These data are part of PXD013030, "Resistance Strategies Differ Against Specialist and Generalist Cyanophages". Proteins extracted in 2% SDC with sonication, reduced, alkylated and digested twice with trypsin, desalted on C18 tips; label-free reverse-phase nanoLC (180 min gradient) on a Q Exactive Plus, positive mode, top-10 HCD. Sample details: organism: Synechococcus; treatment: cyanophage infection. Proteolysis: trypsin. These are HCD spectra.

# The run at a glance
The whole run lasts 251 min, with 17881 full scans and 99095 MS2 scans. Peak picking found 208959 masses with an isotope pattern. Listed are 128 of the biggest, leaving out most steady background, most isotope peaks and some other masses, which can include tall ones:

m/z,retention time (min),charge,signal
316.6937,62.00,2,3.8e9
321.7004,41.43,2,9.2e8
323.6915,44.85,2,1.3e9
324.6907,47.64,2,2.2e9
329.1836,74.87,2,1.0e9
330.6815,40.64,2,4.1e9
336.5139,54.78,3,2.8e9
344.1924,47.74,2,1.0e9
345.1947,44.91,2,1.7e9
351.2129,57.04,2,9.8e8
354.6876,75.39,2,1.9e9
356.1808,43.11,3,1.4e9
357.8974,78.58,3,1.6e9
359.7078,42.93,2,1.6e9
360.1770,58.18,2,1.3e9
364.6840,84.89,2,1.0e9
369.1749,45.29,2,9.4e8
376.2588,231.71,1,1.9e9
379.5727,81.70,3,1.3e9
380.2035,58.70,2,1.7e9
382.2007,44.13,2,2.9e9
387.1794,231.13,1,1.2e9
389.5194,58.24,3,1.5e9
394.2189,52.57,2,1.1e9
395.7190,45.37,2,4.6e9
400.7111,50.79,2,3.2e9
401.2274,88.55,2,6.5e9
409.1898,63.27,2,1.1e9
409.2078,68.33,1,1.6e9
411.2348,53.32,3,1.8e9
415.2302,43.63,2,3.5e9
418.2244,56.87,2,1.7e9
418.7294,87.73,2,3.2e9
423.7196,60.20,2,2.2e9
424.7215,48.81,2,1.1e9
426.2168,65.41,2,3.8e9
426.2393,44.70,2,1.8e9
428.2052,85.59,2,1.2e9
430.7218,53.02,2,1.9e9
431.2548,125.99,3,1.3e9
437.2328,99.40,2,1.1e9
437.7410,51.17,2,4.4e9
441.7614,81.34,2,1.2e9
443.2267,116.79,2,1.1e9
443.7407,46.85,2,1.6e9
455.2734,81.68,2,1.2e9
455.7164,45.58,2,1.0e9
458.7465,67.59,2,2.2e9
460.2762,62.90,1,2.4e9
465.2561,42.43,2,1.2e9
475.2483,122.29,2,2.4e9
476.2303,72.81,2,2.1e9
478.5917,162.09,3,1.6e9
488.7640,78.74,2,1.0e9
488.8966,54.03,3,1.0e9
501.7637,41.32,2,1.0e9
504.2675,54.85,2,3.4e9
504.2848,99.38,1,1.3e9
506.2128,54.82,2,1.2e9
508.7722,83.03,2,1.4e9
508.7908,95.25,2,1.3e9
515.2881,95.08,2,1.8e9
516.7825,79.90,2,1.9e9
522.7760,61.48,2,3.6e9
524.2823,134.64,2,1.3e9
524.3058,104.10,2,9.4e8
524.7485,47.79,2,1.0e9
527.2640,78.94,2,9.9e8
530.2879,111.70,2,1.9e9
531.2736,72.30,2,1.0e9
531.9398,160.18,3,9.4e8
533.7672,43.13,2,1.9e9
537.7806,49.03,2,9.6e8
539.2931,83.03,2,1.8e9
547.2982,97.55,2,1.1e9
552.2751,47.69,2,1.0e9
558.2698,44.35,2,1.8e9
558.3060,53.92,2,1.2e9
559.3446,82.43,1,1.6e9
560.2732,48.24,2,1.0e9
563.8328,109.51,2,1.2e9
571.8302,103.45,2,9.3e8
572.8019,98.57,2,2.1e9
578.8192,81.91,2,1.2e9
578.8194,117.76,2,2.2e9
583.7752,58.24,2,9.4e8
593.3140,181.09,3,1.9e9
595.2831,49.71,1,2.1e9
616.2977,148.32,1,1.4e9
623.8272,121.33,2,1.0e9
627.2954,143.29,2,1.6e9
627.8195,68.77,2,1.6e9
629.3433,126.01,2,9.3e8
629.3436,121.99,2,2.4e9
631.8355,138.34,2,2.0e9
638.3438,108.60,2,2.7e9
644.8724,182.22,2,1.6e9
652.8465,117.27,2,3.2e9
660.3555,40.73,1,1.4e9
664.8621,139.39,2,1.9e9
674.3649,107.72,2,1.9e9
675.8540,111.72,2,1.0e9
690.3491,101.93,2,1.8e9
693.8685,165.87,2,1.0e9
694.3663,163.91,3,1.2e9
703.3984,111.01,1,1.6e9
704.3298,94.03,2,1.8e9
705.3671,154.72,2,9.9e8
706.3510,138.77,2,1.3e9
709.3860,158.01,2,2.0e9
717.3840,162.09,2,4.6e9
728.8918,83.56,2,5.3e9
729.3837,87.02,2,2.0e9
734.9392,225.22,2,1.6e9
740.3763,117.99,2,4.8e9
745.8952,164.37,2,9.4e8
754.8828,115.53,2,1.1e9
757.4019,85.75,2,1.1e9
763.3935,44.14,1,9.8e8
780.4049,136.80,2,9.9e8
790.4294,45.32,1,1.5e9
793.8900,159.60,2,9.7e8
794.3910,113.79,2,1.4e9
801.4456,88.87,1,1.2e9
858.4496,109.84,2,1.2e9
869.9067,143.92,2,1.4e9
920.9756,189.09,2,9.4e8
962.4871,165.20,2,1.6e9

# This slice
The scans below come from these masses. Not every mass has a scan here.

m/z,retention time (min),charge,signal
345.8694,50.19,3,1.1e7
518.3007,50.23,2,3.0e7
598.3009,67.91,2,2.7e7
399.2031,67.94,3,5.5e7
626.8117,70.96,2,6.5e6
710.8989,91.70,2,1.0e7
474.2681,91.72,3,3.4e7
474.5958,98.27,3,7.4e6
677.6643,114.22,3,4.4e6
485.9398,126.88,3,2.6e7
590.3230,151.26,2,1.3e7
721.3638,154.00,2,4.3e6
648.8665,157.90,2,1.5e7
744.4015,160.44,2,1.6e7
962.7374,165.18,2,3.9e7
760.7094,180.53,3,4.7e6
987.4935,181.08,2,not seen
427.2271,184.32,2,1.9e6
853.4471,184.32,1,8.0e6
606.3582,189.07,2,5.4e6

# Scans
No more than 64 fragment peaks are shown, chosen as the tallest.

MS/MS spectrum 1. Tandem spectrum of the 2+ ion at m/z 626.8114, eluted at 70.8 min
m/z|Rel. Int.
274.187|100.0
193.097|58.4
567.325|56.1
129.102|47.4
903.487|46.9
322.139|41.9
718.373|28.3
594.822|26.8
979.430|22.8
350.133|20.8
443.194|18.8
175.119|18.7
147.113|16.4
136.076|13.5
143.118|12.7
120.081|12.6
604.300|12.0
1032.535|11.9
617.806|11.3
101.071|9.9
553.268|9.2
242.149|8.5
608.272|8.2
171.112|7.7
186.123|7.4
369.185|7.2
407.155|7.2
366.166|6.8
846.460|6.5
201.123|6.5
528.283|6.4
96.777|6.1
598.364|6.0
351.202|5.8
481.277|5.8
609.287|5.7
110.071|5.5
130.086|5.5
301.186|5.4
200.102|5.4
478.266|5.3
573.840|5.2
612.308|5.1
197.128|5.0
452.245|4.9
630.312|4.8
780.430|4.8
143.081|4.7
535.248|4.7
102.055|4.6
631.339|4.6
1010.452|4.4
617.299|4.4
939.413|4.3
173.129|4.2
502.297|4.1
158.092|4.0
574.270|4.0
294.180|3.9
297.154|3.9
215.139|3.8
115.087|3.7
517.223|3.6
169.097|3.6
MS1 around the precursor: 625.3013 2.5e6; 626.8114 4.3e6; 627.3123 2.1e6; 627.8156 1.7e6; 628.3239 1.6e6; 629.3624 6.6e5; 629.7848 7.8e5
Labelled peaks: 102.055 E immonium, 136.076 Y immonium, 158.092 y1-NH3+, 175.119 y1+, 186.123 GK internal, 193.097 a1+, 274.187 y2+, 322.139 a2+, 350.133 b2+, 407.155 b3+, 452.245 y8++, 502.297 y4+, 535.248 b4+, 617.806 p-H2O++, 631.339 y5+, 718.373 y6+, 846.460 y7+, 903.487 y8+, 979.430 b8+, 1032.535 y9+
Top candidate: (cam)-YEGKSELDVR, probability 80%

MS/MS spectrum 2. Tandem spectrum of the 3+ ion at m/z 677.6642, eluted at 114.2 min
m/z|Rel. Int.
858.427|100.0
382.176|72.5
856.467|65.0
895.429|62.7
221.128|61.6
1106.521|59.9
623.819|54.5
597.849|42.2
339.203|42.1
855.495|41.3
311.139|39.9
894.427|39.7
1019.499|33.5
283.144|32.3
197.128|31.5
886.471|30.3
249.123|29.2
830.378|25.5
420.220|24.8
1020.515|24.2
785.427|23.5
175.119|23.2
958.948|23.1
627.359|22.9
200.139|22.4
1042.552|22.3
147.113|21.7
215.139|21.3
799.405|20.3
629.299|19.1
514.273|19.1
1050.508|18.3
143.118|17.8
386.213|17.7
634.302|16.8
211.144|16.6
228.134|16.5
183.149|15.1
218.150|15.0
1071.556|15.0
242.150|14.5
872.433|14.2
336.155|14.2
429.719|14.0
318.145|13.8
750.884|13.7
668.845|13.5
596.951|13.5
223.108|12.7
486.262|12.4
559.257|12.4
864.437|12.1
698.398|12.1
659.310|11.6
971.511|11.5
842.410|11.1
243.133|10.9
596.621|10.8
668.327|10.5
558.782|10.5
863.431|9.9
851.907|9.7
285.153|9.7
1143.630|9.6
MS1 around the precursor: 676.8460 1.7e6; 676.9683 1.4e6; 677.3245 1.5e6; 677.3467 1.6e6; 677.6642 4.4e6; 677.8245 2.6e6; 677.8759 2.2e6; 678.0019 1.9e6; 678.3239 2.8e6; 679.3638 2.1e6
Labelled peaks: 147.113 y1+, 200.139 y2-H2O+, 215.139 a2+, 218.150 y2+, 243.133 b2+, 285.153 b5-H2O++, 429.719 b7++, 596.621 y15+++, 596.951 y15+++ isotope, 634.302 y6+, 830.378 y14++, 858.427 b7+, 894.427 y15++, 958.948 y16++
Top candidate: IEKDTDRDYFLSAEEAK as its M+1 isotope, probability 99%

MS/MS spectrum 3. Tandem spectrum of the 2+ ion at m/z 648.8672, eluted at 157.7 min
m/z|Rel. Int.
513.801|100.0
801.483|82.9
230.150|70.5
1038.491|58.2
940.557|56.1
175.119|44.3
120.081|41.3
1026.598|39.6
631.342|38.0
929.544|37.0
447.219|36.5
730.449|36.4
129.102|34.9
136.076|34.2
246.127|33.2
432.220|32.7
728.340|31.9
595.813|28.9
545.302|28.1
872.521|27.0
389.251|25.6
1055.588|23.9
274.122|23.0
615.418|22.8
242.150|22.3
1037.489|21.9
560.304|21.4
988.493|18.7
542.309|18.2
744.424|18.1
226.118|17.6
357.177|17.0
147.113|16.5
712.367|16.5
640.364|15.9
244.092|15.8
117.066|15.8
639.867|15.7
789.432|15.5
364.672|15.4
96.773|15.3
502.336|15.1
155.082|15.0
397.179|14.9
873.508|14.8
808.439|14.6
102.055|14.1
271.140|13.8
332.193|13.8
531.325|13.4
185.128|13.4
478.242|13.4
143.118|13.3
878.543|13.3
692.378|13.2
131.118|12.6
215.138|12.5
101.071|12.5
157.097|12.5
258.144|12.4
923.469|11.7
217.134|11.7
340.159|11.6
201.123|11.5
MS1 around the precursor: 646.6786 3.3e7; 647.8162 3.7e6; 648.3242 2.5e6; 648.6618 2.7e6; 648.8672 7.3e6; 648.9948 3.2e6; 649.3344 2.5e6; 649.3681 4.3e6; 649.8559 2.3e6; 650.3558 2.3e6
Labelled peaks: 129.102 a2+, 157.097 b2+, 175.119 y1+, 226.118 PGA internal, 271.140 b4+, 389.251 y3+, 478.242 b7-H2O+, 502.336 y4+, 513.801 y10++, 542.309 y11++, 615.418 y5+, 639.867 p-H2O++, 640.364 p-H2O++ isotope, 730.449 y6+, 801.483 y7+, 872.521 y8+, 929.544 y9+, 1026.598 y10+
Top candidate: VGGGPGAADLLTLR, probability 99%

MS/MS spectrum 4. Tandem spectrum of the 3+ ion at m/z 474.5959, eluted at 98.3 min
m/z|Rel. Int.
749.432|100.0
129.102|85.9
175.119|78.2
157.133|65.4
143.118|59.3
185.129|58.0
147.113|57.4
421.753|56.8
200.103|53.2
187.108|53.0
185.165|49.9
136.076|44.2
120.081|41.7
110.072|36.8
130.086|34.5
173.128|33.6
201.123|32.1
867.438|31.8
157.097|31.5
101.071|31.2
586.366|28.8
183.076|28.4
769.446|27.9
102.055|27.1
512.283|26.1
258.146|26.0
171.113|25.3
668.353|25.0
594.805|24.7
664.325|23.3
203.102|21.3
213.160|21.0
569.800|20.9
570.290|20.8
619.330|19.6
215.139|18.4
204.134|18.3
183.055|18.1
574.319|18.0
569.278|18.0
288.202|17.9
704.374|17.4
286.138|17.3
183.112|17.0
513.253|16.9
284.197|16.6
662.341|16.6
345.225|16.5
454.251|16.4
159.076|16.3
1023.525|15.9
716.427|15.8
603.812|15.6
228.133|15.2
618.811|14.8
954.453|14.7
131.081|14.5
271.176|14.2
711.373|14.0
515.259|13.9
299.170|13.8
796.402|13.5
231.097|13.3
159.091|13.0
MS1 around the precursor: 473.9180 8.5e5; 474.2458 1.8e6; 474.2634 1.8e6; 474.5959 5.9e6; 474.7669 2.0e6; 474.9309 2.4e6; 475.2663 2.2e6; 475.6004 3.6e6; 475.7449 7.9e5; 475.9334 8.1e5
Labelled peaks: 101.071 Q immonium, 110.072 H immonium, 129.102 y1-H2O+, 130.086 y1-NH3+, 147.113 y1+, 157.133 a2+, 173.128 y3++, 185.129 b2+, 284.197 b3+, 513.253 y9++, 569.800 y10++, 574.319 y5+, 619.330 y11++, 711.373 y6+, 954.453 y8+
Top candidate: IAVLADQHNN(deam)VVK, probability 50% / IAVLADQHN(deam)NVVK, probability 45%
Too few site-determining ions to place the modification firmly.

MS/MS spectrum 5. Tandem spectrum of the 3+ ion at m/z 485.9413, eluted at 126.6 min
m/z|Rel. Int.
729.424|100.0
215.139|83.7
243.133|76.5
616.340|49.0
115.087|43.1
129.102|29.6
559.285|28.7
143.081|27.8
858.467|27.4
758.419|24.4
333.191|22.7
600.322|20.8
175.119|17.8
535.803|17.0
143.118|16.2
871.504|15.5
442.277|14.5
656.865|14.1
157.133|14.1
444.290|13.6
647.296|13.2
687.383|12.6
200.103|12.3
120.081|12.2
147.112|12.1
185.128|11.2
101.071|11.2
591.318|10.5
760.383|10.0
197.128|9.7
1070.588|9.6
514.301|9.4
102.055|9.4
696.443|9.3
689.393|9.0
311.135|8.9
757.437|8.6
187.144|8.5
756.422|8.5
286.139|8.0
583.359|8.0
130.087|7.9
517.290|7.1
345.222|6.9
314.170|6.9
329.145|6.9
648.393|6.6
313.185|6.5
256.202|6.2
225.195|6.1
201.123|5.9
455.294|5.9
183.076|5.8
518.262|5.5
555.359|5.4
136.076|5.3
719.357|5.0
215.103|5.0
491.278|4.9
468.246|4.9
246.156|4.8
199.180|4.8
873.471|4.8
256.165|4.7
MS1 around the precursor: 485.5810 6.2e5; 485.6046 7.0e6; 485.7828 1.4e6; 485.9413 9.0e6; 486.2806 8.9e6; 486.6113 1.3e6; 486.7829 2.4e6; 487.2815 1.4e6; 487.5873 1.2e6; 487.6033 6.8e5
Labelled peaks: none
Top candidate: unassigned

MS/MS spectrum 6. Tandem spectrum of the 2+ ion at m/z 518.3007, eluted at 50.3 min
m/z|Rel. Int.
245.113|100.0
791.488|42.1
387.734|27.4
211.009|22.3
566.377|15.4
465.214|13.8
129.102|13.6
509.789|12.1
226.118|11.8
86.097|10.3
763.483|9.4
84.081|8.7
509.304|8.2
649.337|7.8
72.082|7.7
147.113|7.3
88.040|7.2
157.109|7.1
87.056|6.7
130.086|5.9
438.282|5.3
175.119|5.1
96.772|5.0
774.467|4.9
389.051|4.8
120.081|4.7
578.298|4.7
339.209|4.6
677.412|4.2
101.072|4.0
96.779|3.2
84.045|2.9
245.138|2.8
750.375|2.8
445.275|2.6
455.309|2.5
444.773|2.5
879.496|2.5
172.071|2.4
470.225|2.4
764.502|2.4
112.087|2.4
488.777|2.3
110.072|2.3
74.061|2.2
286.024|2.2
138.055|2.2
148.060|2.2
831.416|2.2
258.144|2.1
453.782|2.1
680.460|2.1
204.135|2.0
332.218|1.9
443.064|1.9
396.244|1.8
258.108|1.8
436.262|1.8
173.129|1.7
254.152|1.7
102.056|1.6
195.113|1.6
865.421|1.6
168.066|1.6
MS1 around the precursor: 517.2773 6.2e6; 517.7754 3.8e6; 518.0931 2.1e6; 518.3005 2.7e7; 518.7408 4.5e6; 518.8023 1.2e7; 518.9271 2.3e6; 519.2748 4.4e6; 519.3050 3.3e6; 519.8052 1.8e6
Labelled peaks: 84.045 E-H2O immonium, 84.081 K-NH3 immonium, 86.097 L/I immonium, 101.072 Q immonium, 102.056 E immonium, 112.087 R-NH3 immonium, 148.060 y1+, 226.118 PQ internal, 245.113 y2+, 332.218 b6++, 387.734 b7-NH3++, 396.244 b7++, 436.262 b8-NH3++, 438.282 b4+, 444.773 b8++, 445.275 b8++ isotope, 470.225 y4+, 509.789 p-NH3++, 566.377 b5+, 774.467 b7-NH3+, 791.488 b7+, 879.496 y8+
Top candidate: RPALKPQPE, probability 98%

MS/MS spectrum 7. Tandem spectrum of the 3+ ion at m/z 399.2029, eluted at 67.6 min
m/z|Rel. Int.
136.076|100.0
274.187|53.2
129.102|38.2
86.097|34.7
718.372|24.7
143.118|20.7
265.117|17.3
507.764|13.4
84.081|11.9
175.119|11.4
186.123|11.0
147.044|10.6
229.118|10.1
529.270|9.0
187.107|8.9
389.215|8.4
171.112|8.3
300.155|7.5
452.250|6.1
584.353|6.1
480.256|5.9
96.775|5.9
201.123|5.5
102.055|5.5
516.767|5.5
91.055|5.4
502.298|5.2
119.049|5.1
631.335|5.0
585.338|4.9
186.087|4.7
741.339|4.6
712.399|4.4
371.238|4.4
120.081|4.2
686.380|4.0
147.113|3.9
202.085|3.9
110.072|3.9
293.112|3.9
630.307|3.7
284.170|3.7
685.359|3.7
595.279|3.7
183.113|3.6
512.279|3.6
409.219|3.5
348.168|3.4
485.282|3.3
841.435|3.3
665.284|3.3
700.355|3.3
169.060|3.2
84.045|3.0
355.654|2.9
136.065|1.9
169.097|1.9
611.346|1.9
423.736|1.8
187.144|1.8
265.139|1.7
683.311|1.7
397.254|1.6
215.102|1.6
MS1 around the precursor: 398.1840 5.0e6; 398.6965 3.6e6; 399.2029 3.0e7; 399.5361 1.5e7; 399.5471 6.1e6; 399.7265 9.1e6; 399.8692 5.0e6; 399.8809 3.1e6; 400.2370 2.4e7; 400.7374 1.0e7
Labelled peaks: 84.045 E-H2O immonium, 84.081 K-NH3 immonium, 86.097 L/I immonium, 102.055 E immonium, 136.076 Y immonium, 175.119 y1+, 186.123 GK internal, 187.107 DV-CO internal, 201.123 LD-CO internal, 215.102 DV internal, 229.118 LD internal, 265.117 a2+, 274.187 y2+, 293.112 b2+, 389.215 y3+, 423.736 y7++, 452.250 y8++, 502.298 y4+, 507.764 y9-H2O++, 516.767 y9++, 631.335 y5+, 700.355 y6-H2O+, 718.372 y6+
Top candidate: YEGKSELDVR, probability 99%

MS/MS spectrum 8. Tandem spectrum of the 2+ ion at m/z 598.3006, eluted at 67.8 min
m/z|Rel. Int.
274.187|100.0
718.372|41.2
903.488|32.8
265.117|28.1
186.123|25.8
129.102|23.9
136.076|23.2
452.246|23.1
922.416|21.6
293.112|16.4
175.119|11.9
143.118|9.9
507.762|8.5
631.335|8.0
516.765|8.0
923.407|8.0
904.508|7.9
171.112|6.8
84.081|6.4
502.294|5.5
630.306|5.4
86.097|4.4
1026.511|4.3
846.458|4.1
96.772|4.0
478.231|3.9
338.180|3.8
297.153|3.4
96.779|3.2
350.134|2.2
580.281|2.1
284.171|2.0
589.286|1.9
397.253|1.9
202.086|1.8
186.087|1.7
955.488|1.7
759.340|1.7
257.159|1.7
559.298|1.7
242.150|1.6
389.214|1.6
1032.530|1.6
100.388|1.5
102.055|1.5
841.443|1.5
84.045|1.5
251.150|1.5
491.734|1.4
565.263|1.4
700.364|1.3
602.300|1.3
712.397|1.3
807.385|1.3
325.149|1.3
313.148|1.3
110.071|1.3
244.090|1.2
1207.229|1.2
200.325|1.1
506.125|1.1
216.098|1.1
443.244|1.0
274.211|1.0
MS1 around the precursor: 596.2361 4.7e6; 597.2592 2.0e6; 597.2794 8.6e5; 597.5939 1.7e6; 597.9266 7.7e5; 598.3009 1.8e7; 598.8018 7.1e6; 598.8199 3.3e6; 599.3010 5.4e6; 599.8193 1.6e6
Same neutral mass as scan 7, in a different charge state and at about the same time. Recurring here: scan 7's y1+, y2+, y3+, y4+, y5+, y6+, y8++ and y9++.
Labelled peaks: 84.045 E-H2O immonium, 84.081 K-NH3 immonium, 86.097 L/I immonium, 102.055 E immonium, 136.076 Y immonium, 175.119 y1+, 186.123 GK internal, 257.159 y2-NH3+, 265.117 a2+, 274.187 y2+, 293.112 b2+, 350.134 b3+, 389.214 y3+, 443.244 y8-H2O++, 452.246 y8++, 478.231 b4+, 502.294 y4+, 507.762 y9-H2O++, 516.765 y9++, 565.263 b5+, 589.286 p-H2O++, 631.335 y5+, 700.364 y6-H2O+, 718.372 y6+, 807.385 b7+, 846.458 y7+, 903.488 y8+, 922.416 b8+, 1032.530 y9+
Top candidate: YEGKSELDVR, probability 99%

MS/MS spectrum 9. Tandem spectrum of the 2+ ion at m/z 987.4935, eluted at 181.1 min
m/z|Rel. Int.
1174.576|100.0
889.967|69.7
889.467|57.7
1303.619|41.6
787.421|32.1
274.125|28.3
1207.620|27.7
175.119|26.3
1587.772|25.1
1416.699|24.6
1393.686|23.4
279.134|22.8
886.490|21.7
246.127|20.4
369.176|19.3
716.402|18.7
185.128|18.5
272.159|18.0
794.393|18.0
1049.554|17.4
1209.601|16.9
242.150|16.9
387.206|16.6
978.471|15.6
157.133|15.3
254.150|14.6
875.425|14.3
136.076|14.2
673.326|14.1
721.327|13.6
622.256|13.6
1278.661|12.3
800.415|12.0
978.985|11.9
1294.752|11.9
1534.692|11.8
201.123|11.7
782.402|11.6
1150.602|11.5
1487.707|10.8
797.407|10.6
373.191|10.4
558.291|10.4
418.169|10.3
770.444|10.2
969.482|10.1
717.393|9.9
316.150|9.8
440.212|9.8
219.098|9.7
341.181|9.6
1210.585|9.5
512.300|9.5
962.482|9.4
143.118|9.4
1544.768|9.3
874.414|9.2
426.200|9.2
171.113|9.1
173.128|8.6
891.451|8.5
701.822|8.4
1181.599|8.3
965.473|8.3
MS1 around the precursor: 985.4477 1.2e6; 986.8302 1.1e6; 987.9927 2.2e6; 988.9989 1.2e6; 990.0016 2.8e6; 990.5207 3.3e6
Labelled peaks: 143.118 a2+, 171.113 b2+, 175.119 y1+, 242.150 b3+, 316.150 DLS internal, 558.291 b6+, 782.402 b8-H2O+, 800.415 b8+, 978.985 p-NH3++, 1174.576 y10+, 1303.619 y11+, 1416.699 y12+, 1544.768 y13+
Top candidate: LGASTQLEPEDLDLSMVR, probability 90%

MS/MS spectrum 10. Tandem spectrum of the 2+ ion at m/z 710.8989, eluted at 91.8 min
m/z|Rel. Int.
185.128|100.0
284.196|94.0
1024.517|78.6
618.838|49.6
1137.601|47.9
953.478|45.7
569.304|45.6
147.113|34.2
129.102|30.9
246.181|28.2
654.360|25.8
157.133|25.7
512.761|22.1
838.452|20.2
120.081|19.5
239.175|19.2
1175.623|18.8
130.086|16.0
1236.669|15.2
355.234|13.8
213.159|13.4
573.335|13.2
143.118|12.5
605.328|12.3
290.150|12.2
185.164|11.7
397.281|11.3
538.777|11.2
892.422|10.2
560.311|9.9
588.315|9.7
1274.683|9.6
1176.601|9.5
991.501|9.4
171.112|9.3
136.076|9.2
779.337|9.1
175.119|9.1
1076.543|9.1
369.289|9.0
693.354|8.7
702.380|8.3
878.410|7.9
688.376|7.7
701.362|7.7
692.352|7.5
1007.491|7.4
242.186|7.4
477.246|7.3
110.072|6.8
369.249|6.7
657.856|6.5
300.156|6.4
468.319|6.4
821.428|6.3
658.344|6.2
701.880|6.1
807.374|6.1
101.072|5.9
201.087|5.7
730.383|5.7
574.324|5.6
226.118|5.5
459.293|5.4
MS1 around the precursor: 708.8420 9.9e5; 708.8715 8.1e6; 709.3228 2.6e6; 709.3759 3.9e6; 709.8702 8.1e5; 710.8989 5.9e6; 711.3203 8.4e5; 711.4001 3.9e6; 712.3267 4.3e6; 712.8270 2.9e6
Labelled peaks: 101.072 Q immonium, 110.072 H immonium, 129.102 y1-H2O+, 130.086 y1-NH3+, 143.118 AV-CO internal, 147.113 y1+, 157.133 a2+, 171.112 AV internal, 185.128 b2+, 185.164 VL-CO internal, 213.159 VL internal, 246.181 y2+, 284.196 b3+, 300.156 LAD internal, 355.234 AVLA internal, 397.281 b4+, 459.293 y4+, 468.319 b5+, 477.246 y8++, 512.761 y9++, 538.777 b10++, 569.304 y10++, 573.335 y5+, 588.315 b11++, 618.838 y11++, 654.360 y12++, 702.380 p-NH3++, 821.428 y7-NH3+, 838.452 y7+, 953.478 y8+, 1007.491 y9-NH3+, 1024.517 y9+, 1076.543 b10+, 1137.601 y10+, 1175.623 b11+, 1236.669 y11+, 1274.683 b12+
Top candidate: IAVLADQHNNVVK, probability 99%

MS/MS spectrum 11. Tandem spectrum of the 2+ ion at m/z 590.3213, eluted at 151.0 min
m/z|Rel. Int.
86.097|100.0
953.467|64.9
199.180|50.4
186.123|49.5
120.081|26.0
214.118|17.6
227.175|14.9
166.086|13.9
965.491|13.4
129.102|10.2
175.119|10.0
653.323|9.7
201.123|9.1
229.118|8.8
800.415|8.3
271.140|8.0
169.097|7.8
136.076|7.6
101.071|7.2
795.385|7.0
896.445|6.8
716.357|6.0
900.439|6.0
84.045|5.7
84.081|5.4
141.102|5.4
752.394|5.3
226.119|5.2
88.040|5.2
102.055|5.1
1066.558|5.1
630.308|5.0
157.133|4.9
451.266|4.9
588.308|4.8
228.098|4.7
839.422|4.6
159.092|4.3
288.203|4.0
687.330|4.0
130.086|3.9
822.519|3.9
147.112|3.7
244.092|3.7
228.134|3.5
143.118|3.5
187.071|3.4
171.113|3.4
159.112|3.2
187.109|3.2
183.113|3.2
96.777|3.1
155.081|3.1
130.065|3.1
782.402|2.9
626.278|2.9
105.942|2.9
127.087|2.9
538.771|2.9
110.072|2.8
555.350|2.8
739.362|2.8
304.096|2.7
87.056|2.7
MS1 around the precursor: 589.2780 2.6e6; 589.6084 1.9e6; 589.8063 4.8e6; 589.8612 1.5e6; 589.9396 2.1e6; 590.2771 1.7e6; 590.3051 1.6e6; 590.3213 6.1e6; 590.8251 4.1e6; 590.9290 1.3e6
Labelled peaks: 86.097 L/I immonium, 88.040 D immonium, 136.076 Y immonium, 143.118 LG-CO internal, 159.112 SV-CO internal, 169.097 SV-H2O internal, 171.113 LG internal, 175.119 y1+, 187.109 SV internal, 199.180 a2+, 227.175 b2+, 228.134 LGG internal, 288.203 y2+, 451.266 y3+, 653.323 y5+, 752.394 y6+, 839.422 y7+, 896.445 y8+, 953.467 y9+, 1066.558 y10+
Top candidate: LLGGSVSDYIR, probability 99%

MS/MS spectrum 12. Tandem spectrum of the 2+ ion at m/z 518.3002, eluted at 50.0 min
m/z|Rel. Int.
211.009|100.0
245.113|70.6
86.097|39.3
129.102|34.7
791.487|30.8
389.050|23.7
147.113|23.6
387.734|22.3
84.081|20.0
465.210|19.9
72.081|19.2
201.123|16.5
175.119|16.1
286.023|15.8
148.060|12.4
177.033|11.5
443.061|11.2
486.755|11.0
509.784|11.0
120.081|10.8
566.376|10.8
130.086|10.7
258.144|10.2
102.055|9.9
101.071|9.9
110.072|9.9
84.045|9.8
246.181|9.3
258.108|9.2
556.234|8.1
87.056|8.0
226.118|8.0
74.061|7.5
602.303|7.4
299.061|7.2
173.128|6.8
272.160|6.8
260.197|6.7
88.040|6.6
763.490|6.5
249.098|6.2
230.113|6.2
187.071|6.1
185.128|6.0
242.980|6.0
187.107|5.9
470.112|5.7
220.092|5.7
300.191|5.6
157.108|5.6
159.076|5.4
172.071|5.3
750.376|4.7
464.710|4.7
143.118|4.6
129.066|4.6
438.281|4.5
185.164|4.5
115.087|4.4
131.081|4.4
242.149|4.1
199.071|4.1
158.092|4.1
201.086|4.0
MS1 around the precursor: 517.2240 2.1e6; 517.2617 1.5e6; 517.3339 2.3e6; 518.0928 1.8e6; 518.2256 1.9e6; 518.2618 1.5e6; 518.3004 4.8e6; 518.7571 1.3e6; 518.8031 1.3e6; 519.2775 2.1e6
The same precursor as scan 6 and at about the same time. Shared peaks include scan 6's b4+, b5+, b7+, y1+ and y2+.
Labelled peaks: 84.045 E-H2O immonium, 84.081 K-NH3 immonium, 86.097 L/I immonium, 101.071 Q immonium, 102.055 E immonium, 148.060 y1+, 245.113 y2+, 387.734 b7-NH3++, 438.281 b4+, 509.784 p-NH3++, 566.376 b5+, 763.490 a7+, 791.487 b7+
Top candidate: RPALKPQPE, probability 98%

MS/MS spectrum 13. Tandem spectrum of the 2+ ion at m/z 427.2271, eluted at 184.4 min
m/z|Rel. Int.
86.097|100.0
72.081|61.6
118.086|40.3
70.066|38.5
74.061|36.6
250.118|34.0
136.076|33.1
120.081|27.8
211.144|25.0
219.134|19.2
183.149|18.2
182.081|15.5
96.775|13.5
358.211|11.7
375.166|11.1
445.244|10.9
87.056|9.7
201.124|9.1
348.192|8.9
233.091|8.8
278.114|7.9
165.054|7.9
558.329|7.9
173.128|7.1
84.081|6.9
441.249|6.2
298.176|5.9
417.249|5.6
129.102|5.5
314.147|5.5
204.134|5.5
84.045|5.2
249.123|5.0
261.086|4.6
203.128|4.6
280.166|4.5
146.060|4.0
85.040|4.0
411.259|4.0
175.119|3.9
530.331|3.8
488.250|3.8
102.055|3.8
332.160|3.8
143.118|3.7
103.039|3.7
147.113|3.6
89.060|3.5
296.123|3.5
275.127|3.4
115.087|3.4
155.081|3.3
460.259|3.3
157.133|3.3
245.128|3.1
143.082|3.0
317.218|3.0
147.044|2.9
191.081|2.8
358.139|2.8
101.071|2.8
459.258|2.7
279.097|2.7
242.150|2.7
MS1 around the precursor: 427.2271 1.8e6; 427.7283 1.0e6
Labelled peaks: 70.066 P immonium, 72.081 V immonium, 74.061 T immonium, 86.097 L/I immonium, 87.056 a1+, 118.086 y1+, 120.081 F immonium, 136.076 Y immonium, 183.149 PI-CO internal, 201.124 y2-H2O+, 211.144 PI internal, 219.134 y2+, 249.123 FT internal, 250.118 a2+, 261.086 b2-NH3+, 278.114 b2+, 348.192 y3-H2O+, 358.139 b3-NH3+, 358.211 PIF internal, 375.166 b3+, 459.258 PIFT internal, 488.250 b4+, 558.329 y5-H2O+
Top candidate: NYPIFTV, probability 95%

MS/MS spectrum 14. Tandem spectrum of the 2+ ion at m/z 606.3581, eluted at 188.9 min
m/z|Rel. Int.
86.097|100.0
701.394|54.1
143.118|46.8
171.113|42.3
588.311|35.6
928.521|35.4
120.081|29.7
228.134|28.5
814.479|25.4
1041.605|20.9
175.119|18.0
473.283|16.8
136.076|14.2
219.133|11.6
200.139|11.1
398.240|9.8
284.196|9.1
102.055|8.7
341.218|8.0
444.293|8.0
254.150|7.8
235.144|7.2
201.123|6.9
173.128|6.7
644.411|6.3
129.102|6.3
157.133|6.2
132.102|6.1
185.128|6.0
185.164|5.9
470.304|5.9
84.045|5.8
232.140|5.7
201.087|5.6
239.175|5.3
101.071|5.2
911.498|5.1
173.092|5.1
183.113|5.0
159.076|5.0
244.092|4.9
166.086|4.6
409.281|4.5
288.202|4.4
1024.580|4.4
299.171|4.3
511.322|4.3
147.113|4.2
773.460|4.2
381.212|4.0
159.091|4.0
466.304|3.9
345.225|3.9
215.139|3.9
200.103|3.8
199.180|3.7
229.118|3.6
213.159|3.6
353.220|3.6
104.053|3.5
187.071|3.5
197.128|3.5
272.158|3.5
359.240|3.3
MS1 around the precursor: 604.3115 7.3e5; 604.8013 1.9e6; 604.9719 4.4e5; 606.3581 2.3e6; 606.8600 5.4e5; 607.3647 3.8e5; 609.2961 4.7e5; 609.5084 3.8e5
Labelled peaks: 86.097 L/I immonium, 143.118 a2+, 157.133 AL-CO internal, 171.113 b2+, 175.119 y1+, 185.128 AL internal, 185.164 VL-CO internal, 200.139 LN-CO internal, 201.123 LD-CO internal, 213.159 VL internal, 228.134 LN internal, 229.118 LD internal, 284.196 b3+, 288.202 y2+, 299.171 NAL internal, 341.218 LNL internal, 359.240 y3+, 381.212 b4-NH3+, 398.240 b4+, 473.283 y4+, 511.322 b5+, 588.311 y5+, 701.394 y6+, 814.479 y7+, 911.498 y8-NH3+, 928.521 y8+, 1024.580 y9-NH3+, 1041.605 y9+
Top candidate: AVLNLLDNALR, probability 99%

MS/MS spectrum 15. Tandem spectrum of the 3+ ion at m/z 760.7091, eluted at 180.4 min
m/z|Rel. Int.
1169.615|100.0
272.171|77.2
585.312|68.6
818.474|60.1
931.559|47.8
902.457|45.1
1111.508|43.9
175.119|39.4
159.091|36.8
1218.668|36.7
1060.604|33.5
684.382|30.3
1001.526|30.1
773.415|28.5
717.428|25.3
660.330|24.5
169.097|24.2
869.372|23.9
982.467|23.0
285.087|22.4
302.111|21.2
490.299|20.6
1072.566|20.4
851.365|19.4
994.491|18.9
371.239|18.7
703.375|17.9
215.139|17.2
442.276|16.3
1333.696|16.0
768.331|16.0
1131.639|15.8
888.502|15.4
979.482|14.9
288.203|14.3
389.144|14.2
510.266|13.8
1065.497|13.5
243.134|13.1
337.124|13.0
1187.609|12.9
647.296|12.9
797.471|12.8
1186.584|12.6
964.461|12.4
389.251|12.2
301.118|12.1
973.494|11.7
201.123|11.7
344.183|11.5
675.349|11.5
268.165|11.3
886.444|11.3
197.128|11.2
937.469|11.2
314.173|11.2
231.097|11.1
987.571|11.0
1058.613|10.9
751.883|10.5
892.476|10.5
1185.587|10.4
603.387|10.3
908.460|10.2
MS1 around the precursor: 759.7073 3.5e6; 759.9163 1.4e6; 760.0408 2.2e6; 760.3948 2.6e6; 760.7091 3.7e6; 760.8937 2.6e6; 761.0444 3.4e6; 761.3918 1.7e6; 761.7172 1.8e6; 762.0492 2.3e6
Labelled peaks: 175.119 y1+, 268.165 PAV internal, 288.203 y2+, 344.183 LET internal, 585.312 y10++, 660.330 y5+, 768.331 b6+, 773.415 y6+, 851.365 b7-H2O+, 902.457 y7+, 964.461 b8-H2O+, 982.467 b8+, 1001.526 y8+, 1072.566 y9+, 1111.508 b9+, 1169.615 y10+
Top candidate: LHDC(cam)LETLEPAVELNEELR, probability 99%
Likely interfering peptide: WDSAELTNLTTIR, charge 2, m/z 760.39; its peaks: 302.111 b2+, 389.144 b3+, 389.251 y3+, 490.299 y4+, 603.387 y5+, 717.428 y6+, 818.474 y7+, 931.559 y8+, 1060.604 y9+, 1131.639 y10+, 1218.668 y11+, 1333.696 y12+

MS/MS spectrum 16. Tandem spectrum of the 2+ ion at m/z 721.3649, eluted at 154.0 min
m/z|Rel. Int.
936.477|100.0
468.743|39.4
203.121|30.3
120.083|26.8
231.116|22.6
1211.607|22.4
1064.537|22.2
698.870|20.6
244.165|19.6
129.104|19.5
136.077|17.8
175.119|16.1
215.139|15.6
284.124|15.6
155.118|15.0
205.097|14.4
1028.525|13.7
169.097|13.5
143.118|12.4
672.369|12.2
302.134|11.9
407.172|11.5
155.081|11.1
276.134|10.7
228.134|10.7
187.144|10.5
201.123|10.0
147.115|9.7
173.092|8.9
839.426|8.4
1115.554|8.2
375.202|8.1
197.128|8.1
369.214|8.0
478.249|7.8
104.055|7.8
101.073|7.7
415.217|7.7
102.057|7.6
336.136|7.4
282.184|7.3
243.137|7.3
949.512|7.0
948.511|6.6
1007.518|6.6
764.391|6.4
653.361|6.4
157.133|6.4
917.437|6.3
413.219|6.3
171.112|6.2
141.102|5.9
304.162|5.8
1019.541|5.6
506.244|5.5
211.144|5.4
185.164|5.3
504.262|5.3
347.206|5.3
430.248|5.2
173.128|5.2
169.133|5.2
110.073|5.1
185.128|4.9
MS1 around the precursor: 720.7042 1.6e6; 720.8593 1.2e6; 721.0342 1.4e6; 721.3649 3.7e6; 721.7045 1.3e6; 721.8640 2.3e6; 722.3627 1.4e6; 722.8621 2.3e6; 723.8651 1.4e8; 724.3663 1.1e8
Labelled peaks: 104.055 M immonium, 120.083 F immonium, 136.077 Y immonium, 141.102 AP-CO internal, 155.081 PG internal, 169.097 AP internal, 175.119 y1+, 187.144 TL-CO internal, 197.128 TL-H2O internal, 203.121 a2+, 205.097 FG internal, 215.139 TL internal, 231.116 b2+, 276.134 FGA internal, 284.124 PGE internal, 336.136 MFG internal, 407.172 MFGA internal, 468.743 y8++, 478.249 a5+, 504.262 y9++, 506.244 b5+, 653.361 y5+, 764.391 y6-H2O+, 839.426 y7+, 936.477 y8+, 1007.518 y9+, 1064.537 y10+, 1211.607 y11+
Top candidate: VMFGAPGETYTLR, probability 90%

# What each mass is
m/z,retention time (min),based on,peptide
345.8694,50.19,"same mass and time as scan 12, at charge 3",RPALKPQPE
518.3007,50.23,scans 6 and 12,RPALKPQPE
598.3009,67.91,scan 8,YEGKSELDVR
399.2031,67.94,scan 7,YEGKSELDVR
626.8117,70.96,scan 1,(cam)-YEGKSELDVR (uncertain)
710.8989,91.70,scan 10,IAVLADQHNNVVK
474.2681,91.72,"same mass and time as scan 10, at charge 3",IAVLADQHNNVVK
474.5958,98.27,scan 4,IAVLADQHNN(deam)VVK (site uncertain)
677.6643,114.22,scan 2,IEKDTDRDYFLSAEEAK as its M+1 isotope
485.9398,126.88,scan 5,not assigned
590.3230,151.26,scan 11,LLGGSVSDYIR
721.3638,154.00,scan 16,VMFGAPGETYTLR
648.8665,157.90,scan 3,VGGGPGAADLLTLR
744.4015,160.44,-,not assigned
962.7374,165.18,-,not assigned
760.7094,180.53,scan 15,LHDC(cam)LETLEPAVELNEELR
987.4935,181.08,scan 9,LGASTQLEPEDLDLSMVR
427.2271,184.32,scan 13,NYPIFTV
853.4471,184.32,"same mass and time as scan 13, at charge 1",NYPIFTV
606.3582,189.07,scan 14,AVLNLLDNALR